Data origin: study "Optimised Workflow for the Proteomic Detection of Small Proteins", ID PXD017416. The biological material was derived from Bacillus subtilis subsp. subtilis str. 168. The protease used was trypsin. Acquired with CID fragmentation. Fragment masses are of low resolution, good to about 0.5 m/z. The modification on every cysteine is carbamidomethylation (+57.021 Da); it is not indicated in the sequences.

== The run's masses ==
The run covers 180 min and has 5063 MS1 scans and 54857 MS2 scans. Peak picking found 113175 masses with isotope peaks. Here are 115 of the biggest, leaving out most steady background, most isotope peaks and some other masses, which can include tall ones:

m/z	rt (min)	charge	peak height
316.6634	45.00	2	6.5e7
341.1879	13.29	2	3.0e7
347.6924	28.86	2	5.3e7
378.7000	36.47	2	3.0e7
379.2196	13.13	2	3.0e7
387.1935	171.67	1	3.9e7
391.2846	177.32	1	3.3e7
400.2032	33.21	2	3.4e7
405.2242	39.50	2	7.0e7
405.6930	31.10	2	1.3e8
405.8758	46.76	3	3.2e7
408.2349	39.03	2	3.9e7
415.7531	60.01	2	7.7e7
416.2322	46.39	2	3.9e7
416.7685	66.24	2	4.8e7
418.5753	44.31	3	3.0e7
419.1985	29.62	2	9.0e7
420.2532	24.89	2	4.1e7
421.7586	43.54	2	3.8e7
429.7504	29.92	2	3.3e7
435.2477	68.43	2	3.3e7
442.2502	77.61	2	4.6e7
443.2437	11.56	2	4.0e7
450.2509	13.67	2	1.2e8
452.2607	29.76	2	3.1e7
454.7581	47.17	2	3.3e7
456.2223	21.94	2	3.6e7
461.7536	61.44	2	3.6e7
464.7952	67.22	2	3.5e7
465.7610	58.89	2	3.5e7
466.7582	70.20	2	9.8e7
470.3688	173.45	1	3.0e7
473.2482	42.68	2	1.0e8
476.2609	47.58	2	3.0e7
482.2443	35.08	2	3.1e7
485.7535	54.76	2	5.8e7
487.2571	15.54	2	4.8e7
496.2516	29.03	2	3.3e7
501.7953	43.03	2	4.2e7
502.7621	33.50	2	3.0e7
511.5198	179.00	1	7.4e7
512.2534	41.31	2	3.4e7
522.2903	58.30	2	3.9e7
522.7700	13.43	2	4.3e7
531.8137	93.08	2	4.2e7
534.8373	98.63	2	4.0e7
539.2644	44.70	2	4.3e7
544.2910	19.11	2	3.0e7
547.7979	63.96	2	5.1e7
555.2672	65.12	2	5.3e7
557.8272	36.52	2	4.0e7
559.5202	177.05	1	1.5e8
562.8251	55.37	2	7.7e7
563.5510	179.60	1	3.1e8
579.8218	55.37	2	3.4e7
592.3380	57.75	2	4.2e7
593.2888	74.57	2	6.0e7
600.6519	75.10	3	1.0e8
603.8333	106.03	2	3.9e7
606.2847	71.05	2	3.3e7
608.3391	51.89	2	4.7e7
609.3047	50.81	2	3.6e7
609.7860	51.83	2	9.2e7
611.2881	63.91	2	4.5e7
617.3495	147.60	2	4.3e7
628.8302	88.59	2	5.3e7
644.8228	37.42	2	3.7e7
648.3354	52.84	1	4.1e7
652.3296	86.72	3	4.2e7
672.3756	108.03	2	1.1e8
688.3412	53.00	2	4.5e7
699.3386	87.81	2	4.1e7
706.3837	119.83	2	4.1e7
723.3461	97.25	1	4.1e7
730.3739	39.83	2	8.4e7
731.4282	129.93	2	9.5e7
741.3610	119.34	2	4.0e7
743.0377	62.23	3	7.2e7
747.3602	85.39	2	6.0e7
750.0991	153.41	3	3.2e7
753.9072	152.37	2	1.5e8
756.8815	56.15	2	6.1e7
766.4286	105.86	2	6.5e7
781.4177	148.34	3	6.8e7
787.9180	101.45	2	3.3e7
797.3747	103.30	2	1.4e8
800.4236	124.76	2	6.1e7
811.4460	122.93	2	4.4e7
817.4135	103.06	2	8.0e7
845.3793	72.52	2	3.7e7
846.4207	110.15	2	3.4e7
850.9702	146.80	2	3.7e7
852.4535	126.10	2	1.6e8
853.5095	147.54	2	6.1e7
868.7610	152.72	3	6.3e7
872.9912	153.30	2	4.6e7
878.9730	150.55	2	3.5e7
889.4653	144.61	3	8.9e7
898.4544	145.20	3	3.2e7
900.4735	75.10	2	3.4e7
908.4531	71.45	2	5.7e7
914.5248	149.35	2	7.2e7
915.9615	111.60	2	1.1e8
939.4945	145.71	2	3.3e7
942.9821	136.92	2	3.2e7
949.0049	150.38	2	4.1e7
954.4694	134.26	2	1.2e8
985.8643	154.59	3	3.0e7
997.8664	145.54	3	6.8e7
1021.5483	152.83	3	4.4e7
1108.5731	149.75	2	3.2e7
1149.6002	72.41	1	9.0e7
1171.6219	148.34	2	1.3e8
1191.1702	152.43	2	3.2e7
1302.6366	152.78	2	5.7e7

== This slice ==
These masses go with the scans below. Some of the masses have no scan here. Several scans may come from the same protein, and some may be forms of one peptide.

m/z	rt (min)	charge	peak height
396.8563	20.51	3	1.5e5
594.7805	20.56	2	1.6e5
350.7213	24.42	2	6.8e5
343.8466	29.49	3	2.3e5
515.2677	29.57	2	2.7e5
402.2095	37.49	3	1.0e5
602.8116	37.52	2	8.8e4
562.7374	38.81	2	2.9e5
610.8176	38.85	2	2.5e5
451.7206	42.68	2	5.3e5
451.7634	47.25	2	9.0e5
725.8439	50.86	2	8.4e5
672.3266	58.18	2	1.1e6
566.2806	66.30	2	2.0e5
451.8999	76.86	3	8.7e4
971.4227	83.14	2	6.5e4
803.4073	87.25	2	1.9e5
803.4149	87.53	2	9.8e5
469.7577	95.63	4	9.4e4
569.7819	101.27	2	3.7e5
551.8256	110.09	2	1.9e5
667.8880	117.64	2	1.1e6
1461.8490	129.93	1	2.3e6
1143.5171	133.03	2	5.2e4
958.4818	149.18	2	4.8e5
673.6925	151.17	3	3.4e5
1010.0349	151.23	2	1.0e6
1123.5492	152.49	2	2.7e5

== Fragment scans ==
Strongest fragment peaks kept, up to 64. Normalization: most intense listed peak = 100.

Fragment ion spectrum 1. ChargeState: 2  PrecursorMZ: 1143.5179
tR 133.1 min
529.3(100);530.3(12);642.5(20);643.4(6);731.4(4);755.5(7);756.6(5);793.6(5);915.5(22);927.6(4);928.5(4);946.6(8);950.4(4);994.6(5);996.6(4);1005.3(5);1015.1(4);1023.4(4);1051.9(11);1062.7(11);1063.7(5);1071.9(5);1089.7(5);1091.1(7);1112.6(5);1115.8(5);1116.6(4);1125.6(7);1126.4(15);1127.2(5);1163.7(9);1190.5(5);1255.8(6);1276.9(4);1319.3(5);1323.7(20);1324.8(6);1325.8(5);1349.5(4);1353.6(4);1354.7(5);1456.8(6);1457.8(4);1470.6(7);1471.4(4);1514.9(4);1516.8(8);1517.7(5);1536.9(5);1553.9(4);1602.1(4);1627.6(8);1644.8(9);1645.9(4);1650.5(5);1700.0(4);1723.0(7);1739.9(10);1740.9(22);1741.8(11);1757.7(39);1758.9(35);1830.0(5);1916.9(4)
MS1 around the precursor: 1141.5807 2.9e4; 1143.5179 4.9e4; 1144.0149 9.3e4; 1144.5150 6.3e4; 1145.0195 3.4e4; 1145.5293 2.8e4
Peak annotations:
y4 529.3
y5 +I 642.5
y6 +I 755.5
y7 +C 915.5
y8 +F 1062.7
y9 +T 1163.7
y10 +C 1323.7
b13 1644.8
b14 +I 1757.7
b8-17 946.6
b11-18 1353.6
b11-17 1354.7
b13-17 1627.6
b14-18 1739.9
b14-17 1740.9
y4 isotope 530.3
y5 isotope 643.4
y8 isotope 1063.7
y10 isotope 1324.8
b13 isotope 1645.9
b14-17 isotope 1741.8
Peptide call: IQEGCNNFCTFCIIPWAR
Confidence: very strong

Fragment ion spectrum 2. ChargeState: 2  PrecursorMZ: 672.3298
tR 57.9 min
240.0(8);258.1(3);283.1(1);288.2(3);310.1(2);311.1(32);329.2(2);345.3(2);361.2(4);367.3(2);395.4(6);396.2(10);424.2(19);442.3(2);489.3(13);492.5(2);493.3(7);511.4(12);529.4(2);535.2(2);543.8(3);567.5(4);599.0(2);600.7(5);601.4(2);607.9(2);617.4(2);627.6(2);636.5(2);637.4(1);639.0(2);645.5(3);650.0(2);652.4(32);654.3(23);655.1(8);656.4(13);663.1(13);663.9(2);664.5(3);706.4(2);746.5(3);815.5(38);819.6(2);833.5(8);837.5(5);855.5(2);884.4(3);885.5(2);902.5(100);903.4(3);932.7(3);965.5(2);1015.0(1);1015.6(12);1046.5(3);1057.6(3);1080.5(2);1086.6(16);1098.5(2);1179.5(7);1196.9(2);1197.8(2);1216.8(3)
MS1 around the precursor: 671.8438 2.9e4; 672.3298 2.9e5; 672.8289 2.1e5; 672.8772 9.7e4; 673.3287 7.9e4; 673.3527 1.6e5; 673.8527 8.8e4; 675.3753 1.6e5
Peak annotations:
y3 +DVK 361.2
y4 +Q 489.3
y5 +Y 652.4
y6 +Y 815.5
y7 +S 902.5
y8 +L 1015.6
y9 +A 1086.6
y9(2+) 543.8
y10(2+) +Q 607.9
b2 +EQ 258.1
b3 +A 329.2
b5 +LS 529.4
b9 1098.5
y7-18 884.4
b2-18 240.0
b3-18 311.1
b4-18 424.2
b5-18 511.4
b7-18 837.5
b8-18 965.5
b9-18 1080.5
b10-18 1179.5
p-18(2+) 663.1
y7 isotope 903.4
Peptide call: EQALSYYQDVK
Confidence: very strong

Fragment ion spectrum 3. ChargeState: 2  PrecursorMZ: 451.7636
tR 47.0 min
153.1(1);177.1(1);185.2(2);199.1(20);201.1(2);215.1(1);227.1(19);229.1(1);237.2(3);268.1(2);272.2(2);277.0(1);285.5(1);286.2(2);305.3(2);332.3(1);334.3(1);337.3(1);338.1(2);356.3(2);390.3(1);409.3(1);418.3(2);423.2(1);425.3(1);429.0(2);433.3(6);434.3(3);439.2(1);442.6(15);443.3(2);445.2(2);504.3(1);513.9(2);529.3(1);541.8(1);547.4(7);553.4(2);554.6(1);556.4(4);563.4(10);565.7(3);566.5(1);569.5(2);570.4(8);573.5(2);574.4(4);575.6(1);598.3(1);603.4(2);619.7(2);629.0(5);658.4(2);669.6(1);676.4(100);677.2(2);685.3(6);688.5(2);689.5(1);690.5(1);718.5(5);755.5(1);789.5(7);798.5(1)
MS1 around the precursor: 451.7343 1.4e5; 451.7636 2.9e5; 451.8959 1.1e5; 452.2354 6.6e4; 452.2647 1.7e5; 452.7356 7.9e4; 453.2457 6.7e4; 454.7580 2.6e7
Peak annotations:
y5 547.4
y6 +E 676.4
y7 +I 789.5
b2 +II 227.1
b3 +E 356.3
b6 +ELS 685.3
b3-18 338.1
a2 199.1
a5 570.4
p-18(2+) 442.6
y6 isotope 677.2
Peptide call: IIEELSAK
Confidence: very strong

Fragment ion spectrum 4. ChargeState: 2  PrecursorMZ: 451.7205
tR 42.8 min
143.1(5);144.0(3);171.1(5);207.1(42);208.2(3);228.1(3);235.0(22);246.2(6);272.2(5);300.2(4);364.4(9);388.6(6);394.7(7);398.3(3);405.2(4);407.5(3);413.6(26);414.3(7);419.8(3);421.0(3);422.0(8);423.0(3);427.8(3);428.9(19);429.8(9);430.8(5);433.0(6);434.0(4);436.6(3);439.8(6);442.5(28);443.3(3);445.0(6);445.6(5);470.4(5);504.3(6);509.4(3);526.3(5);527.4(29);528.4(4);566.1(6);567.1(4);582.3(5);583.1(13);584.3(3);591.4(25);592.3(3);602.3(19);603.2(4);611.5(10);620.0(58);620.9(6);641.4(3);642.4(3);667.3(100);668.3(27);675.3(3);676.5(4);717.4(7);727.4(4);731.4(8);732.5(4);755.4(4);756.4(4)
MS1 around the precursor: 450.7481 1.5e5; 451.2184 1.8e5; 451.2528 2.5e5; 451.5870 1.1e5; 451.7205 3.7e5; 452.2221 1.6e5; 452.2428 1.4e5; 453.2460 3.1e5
Peak annotations:
y2 +VK 246.2
y4 +EE 504.3
y5 +Y 667.3
b2 +SF 235.0
b3 +Y 398.3
b4 +E 527.4
b6 +EV 755.4
a2 207.1
p-18(2+) 442.5
b4 isotope 528.4
y5 isotope 668.3
Peptide call: SFYEEVK isolated at M+1
Confidence: very strong

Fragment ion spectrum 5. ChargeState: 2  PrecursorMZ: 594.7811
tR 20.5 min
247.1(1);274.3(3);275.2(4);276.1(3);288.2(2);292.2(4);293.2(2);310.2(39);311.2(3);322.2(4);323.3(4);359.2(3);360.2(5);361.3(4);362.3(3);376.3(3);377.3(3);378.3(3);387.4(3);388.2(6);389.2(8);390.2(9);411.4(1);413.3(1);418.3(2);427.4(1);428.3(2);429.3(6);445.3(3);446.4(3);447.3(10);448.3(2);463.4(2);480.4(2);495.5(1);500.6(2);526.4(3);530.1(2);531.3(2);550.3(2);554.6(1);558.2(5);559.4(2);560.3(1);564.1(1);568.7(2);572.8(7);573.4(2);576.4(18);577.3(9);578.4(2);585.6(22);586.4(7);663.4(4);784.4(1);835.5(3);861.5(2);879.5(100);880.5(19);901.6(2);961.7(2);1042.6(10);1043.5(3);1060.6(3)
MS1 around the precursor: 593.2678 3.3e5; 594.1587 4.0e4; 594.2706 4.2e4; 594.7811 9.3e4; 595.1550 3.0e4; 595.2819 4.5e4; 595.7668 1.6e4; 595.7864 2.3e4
Peak annotations:
y2 +YK 310.2
y4 +TD 526.4
b5 663.4
b7 +TD 879.5
b8 +Y 1042.6
y2-18 292.2
b3-18 387.4
b3-17 388.2
p-18(2+) 585.6
b7 isotope 880.5
b8 isotope 1043.5
Peptide call: TFREETDYK
Confidence: strong

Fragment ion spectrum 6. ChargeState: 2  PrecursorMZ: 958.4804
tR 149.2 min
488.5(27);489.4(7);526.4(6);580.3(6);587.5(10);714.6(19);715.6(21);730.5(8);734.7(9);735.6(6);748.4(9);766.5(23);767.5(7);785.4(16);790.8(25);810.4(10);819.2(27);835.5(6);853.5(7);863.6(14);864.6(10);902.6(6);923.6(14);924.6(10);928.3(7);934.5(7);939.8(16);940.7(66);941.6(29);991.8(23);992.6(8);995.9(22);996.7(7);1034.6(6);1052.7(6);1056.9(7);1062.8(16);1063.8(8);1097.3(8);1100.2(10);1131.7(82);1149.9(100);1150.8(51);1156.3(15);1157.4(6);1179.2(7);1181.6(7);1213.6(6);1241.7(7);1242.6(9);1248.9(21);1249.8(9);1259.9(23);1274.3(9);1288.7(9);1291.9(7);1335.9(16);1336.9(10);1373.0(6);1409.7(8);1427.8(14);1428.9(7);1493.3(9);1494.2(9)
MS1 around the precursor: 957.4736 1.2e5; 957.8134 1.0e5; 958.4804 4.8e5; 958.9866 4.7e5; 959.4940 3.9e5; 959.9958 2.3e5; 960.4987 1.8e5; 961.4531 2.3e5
Peak annotations:
y8 1034.6
y9 +P 1131.7
y10 +Q 1259.9
y11 +L 1373.0
b7 785.4
b11 1291.9
y7-18 853.5
y10-18 1241.7
y10-17 1242.6
b5-18 526.4
Peptide call: SVIDELQPYDMAFIFK
Confidence: strong
Lower-ranked matches: DYGPFSVSAQEFVSILR isolated at M+1 (very weak)

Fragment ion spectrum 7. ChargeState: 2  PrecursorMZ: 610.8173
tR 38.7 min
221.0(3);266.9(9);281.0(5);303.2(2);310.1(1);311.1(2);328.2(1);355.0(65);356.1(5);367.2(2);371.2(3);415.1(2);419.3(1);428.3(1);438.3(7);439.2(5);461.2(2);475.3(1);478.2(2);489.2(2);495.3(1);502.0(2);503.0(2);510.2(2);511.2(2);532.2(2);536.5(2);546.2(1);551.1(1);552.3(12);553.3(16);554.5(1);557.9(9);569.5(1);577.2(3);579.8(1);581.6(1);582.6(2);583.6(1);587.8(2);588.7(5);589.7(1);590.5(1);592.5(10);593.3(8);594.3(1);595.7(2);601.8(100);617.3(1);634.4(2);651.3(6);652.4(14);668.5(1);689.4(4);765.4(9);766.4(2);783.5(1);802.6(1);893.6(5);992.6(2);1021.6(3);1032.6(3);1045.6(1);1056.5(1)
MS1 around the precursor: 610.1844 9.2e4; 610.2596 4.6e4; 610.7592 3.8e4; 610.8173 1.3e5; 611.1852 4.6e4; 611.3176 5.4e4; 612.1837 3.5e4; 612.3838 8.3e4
Peak annotations:
y3 +GYK 367.2
y5 +DA 553.3
y6 +V 652.4
y7 +L 765.4
y9 +QQ 1021.6
b3-17 311.1
b5-17 552.3
b6-17 651.3
p-18(2+) 601.8
Peptide call: QAQQLVDAGYK
Confidence: very strong

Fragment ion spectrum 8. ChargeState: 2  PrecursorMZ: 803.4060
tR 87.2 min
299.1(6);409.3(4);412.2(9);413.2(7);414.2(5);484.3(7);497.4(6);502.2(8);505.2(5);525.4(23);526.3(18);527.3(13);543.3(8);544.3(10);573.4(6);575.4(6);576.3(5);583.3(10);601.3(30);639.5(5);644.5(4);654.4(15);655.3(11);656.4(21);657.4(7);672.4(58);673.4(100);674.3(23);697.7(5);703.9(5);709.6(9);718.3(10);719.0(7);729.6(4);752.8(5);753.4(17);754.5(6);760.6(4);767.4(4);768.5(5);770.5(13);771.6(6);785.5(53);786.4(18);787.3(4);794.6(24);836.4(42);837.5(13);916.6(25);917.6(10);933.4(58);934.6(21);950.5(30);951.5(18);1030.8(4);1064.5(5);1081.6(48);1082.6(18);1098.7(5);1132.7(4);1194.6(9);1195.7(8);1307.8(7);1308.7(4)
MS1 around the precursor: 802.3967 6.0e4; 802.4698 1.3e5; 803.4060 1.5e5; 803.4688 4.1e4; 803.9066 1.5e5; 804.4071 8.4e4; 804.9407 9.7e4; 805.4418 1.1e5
Peak annotations:
y5 505.2
y6 +A 576.3
y7 +P 673.4
y8 +Y 836.4
y9 +N 950.5
y10 +M 1081.6
y11 +L 1194.6
y12 +L 1307.8
y12(2+) 654.4
y13(2+) +Q 718.3
b3 +AVQ 299.1
b4 +L 412.2
b5 +L 525.4
b6 +M 656.4
b7 +N 770.5
y10-17 1064.5
y13-18(2+) 709.6
b6-17 639.5
b7-17 753.4
b8-17 916.6
a5 497.4
b8 or y9-17 933.4
p-18(2+) 794.6
b6 isotope 657.4
y7 isotope 674.3
b7-17 isotope 754.5
b7 isotope 771.6
y8 isotope 837.5
b8-17 isotope 917.6
y9 isotope 951.5
y10 isotope 1082.6
y12 isotope 1308.7
Peptide call: AVQLLMNYPADSAGR
Confidence: very strong

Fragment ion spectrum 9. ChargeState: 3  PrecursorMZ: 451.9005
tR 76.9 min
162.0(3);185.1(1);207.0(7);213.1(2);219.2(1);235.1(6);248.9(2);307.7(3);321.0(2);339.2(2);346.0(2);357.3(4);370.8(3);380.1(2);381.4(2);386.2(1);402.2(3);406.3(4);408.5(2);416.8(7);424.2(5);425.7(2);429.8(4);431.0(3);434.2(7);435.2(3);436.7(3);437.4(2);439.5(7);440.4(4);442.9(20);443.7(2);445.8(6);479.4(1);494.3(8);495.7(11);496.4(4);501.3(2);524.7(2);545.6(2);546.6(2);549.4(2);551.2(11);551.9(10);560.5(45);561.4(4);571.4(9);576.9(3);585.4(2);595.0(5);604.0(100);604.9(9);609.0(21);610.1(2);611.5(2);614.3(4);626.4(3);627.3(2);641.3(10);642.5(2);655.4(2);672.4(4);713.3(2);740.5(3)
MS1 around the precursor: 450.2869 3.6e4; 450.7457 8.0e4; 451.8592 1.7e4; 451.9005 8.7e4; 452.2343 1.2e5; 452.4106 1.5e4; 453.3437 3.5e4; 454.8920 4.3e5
Peak annotations:
y4 494.3
y5 +F 641.3
y6 +V 740.5
y6(2+) 370.8
y8(2+) +LH 495.7
y9(2+) +E 560.5
y10(2+) +S 604.0
b2 +FS 235.1
b5 +ELH 614.3
b5(2+) 307.7
b6 +V 713.3
b6(2+) 357.3
y9-18(2+) 551.2
b9-18(2+) or y9-17(2+) 551.9
y5 isotope 642.5
Peptide call: FSELHVFPYSK
Confidence: very strong

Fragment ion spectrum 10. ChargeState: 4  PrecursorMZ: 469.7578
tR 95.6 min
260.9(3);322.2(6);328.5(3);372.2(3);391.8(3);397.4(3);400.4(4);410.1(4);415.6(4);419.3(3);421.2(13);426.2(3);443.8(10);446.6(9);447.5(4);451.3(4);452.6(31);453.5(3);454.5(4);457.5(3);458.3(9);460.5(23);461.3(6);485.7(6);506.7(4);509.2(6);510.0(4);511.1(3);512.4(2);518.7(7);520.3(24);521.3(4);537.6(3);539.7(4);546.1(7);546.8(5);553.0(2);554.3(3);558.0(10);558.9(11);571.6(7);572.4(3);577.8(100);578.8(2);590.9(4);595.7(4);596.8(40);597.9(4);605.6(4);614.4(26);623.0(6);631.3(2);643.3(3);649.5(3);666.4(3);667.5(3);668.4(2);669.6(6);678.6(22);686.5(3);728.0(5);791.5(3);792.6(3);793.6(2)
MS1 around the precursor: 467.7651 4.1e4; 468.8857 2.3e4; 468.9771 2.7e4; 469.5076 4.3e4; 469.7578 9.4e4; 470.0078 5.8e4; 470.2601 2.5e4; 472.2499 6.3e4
Peak annotations:
y2 +FR 322.2
y3 +V 421.2
y4 +V 520.3
b9(2+) 558.0
b10(2+) +L 614.4
b11(2+) +Q 678.6
b7-18(2+) 443.8
b7(2+) or b11(3+) 452.6
y4 isotope 521.3
Peptide call: EQHQIHMIPLQVVFR isolated at M+1
Confidence: very strong

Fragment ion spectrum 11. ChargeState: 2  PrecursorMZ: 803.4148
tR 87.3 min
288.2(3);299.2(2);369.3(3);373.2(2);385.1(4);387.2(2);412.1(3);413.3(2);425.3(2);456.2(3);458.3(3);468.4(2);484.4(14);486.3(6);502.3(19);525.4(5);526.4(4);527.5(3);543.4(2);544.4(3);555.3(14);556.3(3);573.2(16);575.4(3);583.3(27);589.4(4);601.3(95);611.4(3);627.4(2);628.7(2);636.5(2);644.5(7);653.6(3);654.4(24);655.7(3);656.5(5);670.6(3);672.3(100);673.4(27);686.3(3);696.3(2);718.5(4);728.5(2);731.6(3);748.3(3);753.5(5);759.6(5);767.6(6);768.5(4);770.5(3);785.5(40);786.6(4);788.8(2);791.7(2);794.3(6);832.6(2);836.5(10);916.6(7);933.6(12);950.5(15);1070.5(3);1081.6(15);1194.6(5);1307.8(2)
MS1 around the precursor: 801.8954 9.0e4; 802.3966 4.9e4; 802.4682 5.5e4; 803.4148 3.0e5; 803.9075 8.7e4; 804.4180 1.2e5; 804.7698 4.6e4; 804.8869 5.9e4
The same precursor as scan 8 and at about the same time. Recurring here: scan 8's y7, y8, y9, y10, y11, y12, y12(2+) and y13(2+).
Peak annotations:
y7 673.4
y8 +Y 836.5
y9 +N 950.5
y10 +M 1081.6
y11 +L 1194.6
y12 +L 1307.8
y12(2+) 654.4
y13(2+) +Q 718.5
b3 +AVQ 299.2
b5 +LL 525.4
b6 +M 656.5
b7 +N 770.5
b8 +Y 933.6
y4-17 373.2
b7-17 753.5
b8-17 916.6
Peptide call: AVQLLMNYPADSAGR
Confidence: strong

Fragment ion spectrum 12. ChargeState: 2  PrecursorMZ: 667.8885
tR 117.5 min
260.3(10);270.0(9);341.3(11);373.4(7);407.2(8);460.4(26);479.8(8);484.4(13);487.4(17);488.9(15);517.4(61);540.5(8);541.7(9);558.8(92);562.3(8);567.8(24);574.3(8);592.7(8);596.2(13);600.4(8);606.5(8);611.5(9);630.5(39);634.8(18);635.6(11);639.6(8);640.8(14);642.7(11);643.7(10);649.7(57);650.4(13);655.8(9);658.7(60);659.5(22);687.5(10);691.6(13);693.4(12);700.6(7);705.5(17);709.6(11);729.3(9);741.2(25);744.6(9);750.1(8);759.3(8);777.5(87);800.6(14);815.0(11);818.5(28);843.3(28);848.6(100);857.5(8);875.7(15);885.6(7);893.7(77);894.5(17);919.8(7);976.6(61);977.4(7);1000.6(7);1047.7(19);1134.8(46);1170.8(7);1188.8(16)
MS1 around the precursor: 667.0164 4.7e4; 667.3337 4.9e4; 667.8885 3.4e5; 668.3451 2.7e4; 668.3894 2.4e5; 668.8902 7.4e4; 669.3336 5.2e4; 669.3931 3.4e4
Peak annotations:
y3 +LLK 373.4
y4 +S 460.4
y5 +G 517.4
y6 +I 630.5
y7 +F 777.5
y8 +A 848.6
y9 +Q 976.6
y9(2+) 488.9
y10 +A 1047.7
y11 +S 1134.8
y11(2+) 567.8
y12(2+) +S 611.5
b5 487.4
b7 +AF 705.5
b8 +I 818.5
b9 +G 875.7
b12 +SLL 1188.8
y9-18(2+) 479.8
b4-18 341.3
b6-18 540.5
b7-18 687.5
b8-18 800.6
b9-18 857.5
b12-18 1170.8
y2 or a3 260.3
p-18(2+) 658.7
Peptide call: LSSAQAFIGSLLK
Confidence: very strong

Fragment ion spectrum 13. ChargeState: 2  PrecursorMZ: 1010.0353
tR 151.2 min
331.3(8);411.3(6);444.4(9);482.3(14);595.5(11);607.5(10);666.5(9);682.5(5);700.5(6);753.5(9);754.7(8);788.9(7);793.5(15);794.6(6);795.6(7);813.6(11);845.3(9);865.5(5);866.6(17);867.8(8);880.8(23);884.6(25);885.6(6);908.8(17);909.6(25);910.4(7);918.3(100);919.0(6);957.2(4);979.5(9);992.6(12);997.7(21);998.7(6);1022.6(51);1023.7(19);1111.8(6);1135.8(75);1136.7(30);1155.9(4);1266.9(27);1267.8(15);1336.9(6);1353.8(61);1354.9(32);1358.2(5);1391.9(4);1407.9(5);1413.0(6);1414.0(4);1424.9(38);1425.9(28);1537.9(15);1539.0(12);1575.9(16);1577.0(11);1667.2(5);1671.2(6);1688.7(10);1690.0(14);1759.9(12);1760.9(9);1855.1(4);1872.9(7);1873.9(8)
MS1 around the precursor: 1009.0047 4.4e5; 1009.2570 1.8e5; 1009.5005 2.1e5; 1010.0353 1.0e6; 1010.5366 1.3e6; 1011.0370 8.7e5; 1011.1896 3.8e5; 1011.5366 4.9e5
Peak annotations:
y3 +AIK 331.3
y4 +L 444.4
y5 +Y 607.5
y6 +W 793.5
y7 +D 908.8
y8 +N 1022.6
y9 +L 1135.8
y10 +M 1266.9
y11 +S 1353.8
y12 +A 1424.9
y13 +I 1537.9
y14 +E 1667.2
y16(2+) +PA 918.3
b5 482.3
b6 +I 595.5
b7 +A 666.5
b8 +S 753.5
b9 +M 884.6
b10 +L 997.7
b11 +N 1111.8
b13 +DW 1413.0
b14 +Y 1575.9
b16 +LA 1759.9
y11-17 1336.9
y12-17 1407.9
b9-18 866.6
b17-18 1855.1
y6 isotope 794.6
b9-18 isotope 867.8
b9 isotope 885.6
b10 isotope 998.7
y8 isotope 1023.7
y9 isotope 1136.7
y10 isotope 1267.8
y11 isotope 1354.9
b13 isotope 1414.0
y12 isotope 1425.9
y13 isotope 1539.0
b14 isotope 1577.0
b16 isotope 1760.9
Peptide call: IAPAEIASMLNDWYLAIK
Confidence: very strong

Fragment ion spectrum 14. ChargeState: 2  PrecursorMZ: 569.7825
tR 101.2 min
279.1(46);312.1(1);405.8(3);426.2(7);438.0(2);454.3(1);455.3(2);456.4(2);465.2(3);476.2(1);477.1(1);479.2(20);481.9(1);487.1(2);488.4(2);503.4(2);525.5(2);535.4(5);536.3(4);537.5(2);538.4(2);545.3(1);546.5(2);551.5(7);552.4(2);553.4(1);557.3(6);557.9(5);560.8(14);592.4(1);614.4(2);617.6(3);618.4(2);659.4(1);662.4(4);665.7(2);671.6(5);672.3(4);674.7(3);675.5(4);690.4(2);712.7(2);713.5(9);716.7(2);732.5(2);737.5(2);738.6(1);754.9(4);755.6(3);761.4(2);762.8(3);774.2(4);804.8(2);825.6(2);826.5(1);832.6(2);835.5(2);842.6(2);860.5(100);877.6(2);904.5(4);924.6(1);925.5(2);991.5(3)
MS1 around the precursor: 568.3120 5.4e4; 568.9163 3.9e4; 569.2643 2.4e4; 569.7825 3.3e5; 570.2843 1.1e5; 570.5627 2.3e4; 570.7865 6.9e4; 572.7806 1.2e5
Compared with scan 9, this peptide measures about 215.13 Da lighter. Shared peaks include that scan's b6. Shifted by that mass: that scan's y4 to 279.1 (y2 here), y5 to 426.2 (y3 here).
Peak annotations:
y2 +PY 279.1
y3 +F 426.2
y5 +HV 662.4
y7 +EL 904.5
y8 +S 991.5
b6 713.5
b7 +F 860.5
b8(2+) +P 479.2
p-18(2+) 560.8
Peptide call: FSELHVFPY
Confidence: very strong

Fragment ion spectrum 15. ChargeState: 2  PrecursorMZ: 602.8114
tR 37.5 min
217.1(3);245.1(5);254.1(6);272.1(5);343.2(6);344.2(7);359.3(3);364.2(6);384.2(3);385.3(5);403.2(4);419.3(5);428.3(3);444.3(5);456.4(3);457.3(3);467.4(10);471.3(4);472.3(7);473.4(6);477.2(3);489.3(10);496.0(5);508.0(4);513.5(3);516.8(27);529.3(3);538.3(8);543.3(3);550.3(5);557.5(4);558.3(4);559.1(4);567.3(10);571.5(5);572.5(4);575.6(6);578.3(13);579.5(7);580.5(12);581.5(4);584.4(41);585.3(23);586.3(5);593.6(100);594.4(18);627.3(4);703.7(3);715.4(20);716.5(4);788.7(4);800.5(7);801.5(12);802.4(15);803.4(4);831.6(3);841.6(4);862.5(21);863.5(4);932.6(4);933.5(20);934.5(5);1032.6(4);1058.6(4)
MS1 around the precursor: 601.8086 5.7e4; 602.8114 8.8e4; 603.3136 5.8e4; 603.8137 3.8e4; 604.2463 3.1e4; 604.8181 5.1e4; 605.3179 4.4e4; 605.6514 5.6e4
Peak annotations:
y3 +GCK 364.2
y4 +L 477.2
y5 +T 578.3
y6 +H 715.4
y7 +F 862.5
y8 +A 933.5
y8(2+) 467.4
y9 +V 1032.6
y9(2+) 516.8
y10(2+) +T 567.3
b3 +ATV 272.1
b4 +A 343.2
b6 +FH 627.3
b8 +TL 841.6
b10 +GC 1058.6
b3-18 254.1
b5-18 472.3
p-18(2+) 593.6
y6 isotope 716.5
y7 isotope 863.5
y8 isotope 934.5
Peptide call: ATVAFHTLGCK
Confidence: very strong

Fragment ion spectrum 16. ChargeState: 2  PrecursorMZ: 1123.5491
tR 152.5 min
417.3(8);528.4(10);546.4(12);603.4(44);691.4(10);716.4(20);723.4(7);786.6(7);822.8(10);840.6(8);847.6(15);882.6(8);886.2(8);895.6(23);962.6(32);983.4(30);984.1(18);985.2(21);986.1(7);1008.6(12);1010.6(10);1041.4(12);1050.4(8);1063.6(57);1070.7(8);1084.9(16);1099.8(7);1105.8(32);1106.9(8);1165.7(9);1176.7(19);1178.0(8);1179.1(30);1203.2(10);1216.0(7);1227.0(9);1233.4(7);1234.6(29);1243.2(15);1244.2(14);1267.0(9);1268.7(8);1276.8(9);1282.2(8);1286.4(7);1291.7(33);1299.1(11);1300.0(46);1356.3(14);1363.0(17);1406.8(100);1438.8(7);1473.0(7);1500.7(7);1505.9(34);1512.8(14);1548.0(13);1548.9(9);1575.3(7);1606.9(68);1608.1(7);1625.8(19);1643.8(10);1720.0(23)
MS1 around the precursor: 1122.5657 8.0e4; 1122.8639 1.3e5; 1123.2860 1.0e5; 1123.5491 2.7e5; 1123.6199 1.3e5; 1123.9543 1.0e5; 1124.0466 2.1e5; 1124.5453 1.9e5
Peak annotations:
y3 +LER 417.3
y4 +E 546.4
y5 +G 603.4
y6 +I 716.4
y7 +M 847.6
y8 +D 962.6
y9 +T 1063.6
y10 +I 1176.7
y11 +D 1291.7
y12 +D 1406.8
y13 +V 1505.9
y14 +T 1606.9
y15 +L 1720.0
b7 840.6
b9 +DD 1070.7
b14 1643.8
y4-18 528.4
b6-18 723.4
b10-18 1165.7
b13-18 1512.8
y14 isotope 1608.1
Peptide call: YLSYLTVDDITDMIGELER
Confidence: very strong

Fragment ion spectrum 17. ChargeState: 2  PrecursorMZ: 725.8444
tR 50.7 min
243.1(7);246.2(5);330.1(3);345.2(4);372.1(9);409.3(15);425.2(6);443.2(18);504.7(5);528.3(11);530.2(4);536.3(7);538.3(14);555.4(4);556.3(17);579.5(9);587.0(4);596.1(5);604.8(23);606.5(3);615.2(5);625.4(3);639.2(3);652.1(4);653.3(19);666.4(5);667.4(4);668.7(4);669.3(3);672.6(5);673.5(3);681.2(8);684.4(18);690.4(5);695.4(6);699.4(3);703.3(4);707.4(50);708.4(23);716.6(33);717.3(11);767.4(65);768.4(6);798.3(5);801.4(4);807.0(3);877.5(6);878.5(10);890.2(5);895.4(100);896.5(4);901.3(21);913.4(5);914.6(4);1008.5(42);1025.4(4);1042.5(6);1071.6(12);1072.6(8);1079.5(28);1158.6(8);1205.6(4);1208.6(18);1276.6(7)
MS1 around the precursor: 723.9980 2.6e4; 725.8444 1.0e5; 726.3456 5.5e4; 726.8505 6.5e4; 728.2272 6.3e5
Peak annotations:
y2 +AR 246.2
y3 +Y 409.3
y5 +DE 653.3
y6 +N 767.4
y7 +Q 895.4
y8 +L 1008.5
y9 +A 1079.5
y10 +E 1208.6
y10(2+) 604.8
y11(2+) +E 669.3
b2 +LE 243.1
b3 +E 372.1
b4 +A 443.2
b5 +L 556.3
b6 +Q 684.4
b7 +N 798.3
b8 +D 913.4
b9 +E 1042.5
b10 +Y 1205.6
b11 +A 1276.6
b4-18 425.2
b6-18 666.4
b9-17 1025.4
a5 528.3
y4 or b5-18 538.3
p-18(2+) 716.6
y6 isotope 768.4
Peptide call: LEEALQNDEYAR
Confidence: very strong

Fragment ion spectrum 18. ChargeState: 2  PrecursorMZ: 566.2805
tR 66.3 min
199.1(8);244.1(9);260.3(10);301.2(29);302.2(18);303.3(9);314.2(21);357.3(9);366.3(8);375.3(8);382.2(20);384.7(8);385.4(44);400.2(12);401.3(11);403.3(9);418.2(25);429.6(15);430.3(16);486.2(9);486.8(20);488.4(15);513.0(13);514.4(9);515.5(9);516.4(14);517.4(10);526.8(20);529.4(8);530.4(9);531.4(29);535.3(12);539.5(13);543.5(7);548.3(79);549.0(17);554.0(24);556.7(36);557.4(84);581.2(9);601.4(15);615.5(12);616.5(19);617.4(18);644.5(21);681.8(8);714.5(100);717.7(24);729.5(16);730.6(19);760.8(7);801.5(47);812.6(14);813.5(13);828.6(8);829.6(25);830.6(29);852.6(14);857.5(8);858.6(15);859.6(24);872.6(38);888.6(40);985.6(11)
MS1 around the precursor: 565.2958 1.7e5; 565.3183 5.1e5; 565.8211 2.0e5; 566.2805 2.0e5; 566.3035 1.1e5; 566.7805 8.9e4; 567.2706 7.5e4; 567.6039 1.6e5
Peak annotations:
y2 +IK 260.3
y4 +DI 488.4
y5 +E 617.4
y6 +P 714.5
y7 +S 801.5
y8 +S 888.6
b3 +N(+0.98)GA 244.1
b5 +SS 418.2
b6 +P 515.5
b7 +E 644.5
b9 +DI 872.6
b10 +I 985.6
b4-17 314.2
b5-18 400.2
p-18(2+) 557.4
Peptide call: N(+0.98)GASSPEDIIK
Confidence: strong

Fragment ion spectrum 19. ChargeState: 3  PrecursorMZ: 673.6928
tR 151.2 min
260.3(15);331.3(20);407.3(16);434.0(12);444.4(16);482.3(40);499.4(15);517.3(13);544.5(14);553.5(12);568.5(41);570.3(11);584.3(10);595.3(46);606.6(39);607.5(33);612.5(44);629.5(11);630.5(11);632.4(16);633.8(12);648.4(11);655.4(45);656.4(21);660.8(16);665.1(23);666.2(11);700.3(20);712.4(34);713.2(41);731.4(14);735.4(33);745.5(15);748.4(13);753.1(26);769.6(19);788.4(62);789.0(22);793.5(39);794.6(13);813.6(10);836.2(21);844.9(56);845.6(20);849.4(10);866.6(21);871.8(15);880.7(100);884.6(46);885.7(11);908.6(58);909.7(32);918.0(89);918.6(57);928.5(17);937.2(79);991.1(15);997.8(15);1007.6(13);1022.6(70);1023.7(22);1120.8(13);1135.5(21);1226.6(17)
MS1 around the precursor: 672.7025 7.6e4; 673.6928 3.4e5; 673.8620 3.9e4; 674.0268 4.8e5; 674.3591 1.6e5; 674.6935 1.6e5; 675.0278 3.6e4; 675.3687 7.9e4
The same neutral mass as scan 13, in a different charge state and at about the same time. Shared peaks include scan 13's b6, b9, y3, y4, y6, y7, y8 and y16(2+).
Peak annotations:
y2 +IK 260.3
y3 +A 331.3
y4 +L 444.4
y6 +WY 793.5
y7 +D 908.6
y8 +N 1022.6
y9(2+) +L 568.5
y10(2+) +M 633.8
y12(2+) +AS 713.2
y13(2+) +I 769.6
y16(2+) +PAE 918.0
b5 482.3
b6 +I 595.3
b9 +ASM 884.6
b10(2+) +L 499.4
b12 +ND 1226.6
b14(2+) +WY 788.4
b15(2+) +L 844.9
b16(2+) +A 880.7
b17(2+) +I 937.2
b7-18 648.4
b8-18 735.4
b9-18(2+) 434.0
b15-18(2+) 836.2
y6 isotope 794.6
b9 isotope 885.7
y7 isotope 909.7
y8 isotope 1023.7
Peptide call: IAPAEIASMLNDWYLAIK
Confidence: very strong

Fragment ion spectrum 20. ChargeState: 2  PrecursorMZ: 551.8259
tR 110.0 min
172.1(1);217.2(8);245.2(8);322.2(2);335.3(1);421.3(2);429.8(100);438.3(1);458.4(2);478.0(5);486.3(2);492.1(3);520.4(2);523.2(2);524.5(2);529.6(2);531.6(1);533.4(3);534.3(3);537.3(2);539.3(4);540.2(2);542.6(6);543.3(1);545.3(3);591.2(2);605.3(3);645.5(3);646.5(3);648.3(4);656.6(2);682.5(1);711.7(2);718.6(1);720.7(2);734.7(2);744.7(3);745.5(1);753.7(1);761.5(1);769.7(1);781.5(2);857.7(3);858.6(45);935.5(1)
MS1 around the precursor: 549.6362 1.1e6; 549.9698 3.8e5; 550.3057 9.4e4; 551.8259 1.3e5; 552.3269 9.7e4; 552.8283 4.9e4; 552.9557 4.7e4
Peak annotations:
y2 +FR 322.2
y3 +V 421.3
y5 +QV 648.3
y7 +PL 858.6
y7(2+) 429.8
y8(2+) +I 486.3
b2 +MI 245.2
b7 781.5
a2 217.2
Peptide call: MIPLQVVFR
Confidence: very strong

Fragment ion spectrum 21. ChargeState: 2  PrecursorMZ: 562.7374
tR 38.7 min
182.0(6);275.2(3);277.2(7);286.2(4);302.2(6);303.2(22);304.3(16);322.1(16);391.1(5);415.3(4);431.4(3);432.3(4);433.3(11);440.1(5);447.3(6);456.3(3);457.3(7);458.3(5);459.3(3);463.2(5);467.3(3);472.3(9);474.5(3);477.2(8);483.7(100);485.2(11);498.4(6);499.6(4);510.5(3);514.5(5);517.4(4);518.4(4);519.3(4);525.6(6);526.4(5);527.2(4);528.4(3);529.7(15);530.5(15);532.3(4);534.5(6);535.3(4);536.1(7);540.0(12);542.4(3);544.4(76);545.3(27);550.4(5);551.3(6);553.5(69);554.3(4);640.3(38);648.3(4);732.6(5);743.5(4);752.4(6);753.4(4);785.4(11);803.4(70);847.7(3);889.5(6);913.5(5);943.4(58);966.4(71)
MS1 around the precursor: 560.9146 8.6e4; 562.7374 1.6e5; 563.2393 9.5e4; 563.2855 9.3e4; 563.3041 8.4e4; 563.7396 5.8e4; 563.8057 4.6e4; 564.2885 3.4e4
Peak annotations:
y1 +Y 182.0
y4 +HSA 477.2
y5 +Y 640.3
y6 +Y 803.4
y7 +Y 966.4
y7(2+) 483.7
b3 +SAY 322.1
b4 +Y 485.2
b5 +Y 648.3
b6 +H 785.4
b8 +SA 943.4
b8(2+) 472.3
b4-18 467.3
p-18(2+) 553.5
Peptide call: SAYYYHSAY
Confidence: very strong

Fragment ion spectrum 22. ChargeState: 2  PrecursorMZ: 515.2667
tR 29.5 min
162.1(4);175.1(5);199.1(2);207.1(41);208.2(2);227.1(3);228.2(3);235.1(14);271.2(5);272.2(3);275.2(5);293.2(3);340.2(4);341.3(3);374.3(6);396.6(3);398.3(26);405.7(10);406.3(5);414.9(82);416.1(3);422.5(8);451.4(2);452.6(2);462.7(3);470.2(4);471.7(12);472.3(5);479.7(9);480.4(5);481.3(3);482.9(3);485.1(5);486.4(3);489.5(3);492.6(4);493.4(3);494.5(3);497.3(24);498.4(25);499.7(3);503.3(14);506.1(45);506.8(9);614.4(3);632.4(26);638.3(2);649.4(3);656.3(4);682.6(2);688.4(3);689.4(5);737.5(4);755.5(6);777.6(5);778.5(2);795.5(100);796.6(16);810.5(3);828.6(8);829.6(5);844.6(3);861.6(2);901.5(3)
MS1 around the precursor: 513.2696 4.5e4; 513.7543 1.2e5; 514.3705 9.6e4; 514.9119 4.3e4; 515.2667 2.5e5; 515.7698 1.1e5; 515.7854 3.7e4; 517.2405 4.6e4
Peak annotations:
y2 +KK 275.2
y3 +V 374.3
y4 +E 503.3
y5 +E 632.4
y6 +Y 795.5
y7(2+) +F 471.7
b2 +SF 235.1
b3 +Y 398.3
b5 +EE 656.3
b6 +V 755.5
y5-18 614.4
y6-18 777.6
b5-18 638.3
a2 207.1
p-18(2+) 506.1
y6 isotope 796.6
Peptide call: SFYEEVKK
Confidence: very strong

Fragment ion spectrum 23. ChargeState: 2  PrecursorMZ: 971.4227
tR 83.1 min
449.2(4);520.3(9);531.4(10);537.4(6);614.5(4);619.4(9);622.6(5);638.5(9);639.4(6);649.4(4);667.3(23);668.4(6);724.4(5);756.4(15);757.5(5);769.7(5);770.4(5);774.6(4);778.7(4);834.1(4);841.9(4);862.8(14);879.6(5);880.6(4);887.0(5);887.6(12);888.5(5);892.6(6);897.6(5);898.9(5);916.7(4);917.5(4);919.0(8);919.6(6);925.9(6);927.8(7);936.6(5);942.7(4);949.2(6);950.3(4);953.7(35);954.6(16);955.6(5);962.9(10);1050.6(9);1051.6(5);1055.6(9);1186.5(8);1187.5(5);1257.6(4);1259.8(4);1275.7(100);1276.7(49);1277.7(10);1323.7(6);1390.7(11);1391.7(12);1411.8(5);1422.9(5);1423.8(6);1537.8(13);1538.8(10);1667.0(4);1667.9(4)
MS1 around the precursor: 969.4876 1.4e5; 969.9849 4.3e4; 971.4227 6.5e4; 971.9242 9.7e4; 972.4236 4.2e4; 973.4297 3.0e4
Peak annotations:
y4 520.3
y5 +V 619.4
y6 +H 756.4
y7 +M 887.6
y8 +Y 1050.6
y10 +PQ 1275.7
y10(2+) 638.5
y11 +D 1390.7
y14(2+) +GEF 862.8
b6 667.3
b8 +PQ 892.6
b9 +Y 1055.6
b10 +M 1186.5
b11 +H 1323.7
y10-18 1257.6
b6-18 649.4
y12 or b13 1537.8
b6 isotope 668.4
y6 isotope 757.5
y7 isotope 888.5
y8 isotope 1051.6
b10 isotope 1187.5
y10 isotope 1276.7
Peptide call: FAGEFDPQYMHVDEEK
Confidence: very strong

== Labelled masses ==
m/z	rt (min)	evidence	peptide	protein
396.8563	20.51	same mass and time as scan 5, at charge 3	TFREETDYK	rapG
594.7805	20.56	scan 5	TFREETDYK	rapG
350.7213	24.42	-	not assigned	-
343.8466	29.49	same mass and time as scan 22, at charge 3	SFYEEVKK	degV
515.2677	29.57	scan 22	SFYEEVKK	degV
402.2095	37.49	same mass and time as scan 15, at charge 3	ATVAFHTLGCK	mtaB
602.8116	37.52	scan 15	ATVAFHTLGCK	mtaB
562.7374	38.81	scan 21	SAYYYHSAY	rapG
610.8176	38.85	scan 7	QAQQLVDAGYK	mtaB
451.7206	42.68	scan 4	SFYEEVK isolated at M+1	degV
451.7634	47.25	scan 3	IIEELSAK	degV
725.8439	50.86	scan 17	LEEALQNDEYAR	rapG
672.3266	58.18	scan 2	EQALSYYQDVK	rapG
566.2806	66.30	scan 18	N(+0.98)GASSPEDIIK	degV
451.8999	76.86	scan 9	FSELHVFPYSK	mtaB
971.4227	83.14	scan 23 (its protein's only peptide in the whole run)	FAGEFDPQYMHVDEEK	ydeM (rests on one peptide)
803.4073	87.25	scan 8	AVQLLMNYPADSAGR	mgtE
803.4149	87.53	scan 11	AVQLLMNYPADSAGR	mgtE
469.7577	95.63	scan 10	EQHQIHMIPLQVVFR isolated at M+1	degV
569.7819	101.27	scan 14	FSELHVFPY	mtaB
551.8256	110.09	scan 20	MIPLQVVFR	degV
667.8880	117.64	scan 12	LSSAQAFIGSLLK	degV
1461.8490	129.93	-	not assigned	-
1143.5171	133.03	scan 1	IQEGCNNFCTFCIIPWAR	mtaB
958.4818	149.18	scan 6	SVIDELQPYDMAFIFK	mgtE
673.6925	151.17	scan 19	IAPAEIASMLNDWYLAIK	rapG
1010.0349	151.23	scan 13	IAPAEIASMLNDWYLAIK	rapG
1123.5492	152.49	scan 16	YLSYLTVDDITDMIGELER	mgtE

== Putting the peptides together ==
- Scans 1, 7, 9, 14 and 15: 5 peptides of Threonylcarbamoyladenosine tRNA methylthiotransferase MtaB (mtaB, P54462). These scans cover residues 2-12, 149-166, 180-190 and 324-334 of its 451 residues.
- Scans 2, 5, 13, 17, 19 and 21: 5 peptides of Regulatory protein RapG (rapG, O32294). These scans cover residues 4-21, 157-165, 232-252 and 265-275 of its 365 residues.
- Scans 3, 4, 10, 12, 18, 20 and 22: 7 peptides of Protein DegV (degV, P32436). These scans cover residues 19-33, 47-54, 136-146, 173-185 and 243-250 of its 281 residues.
- Scans 6, 8, 11 and 16: 3 peptides of Magnesium transporter MgtE (mgtE, O34442). These scans cover residues 28-43, 53-71 and 124-138 of its 451 residues.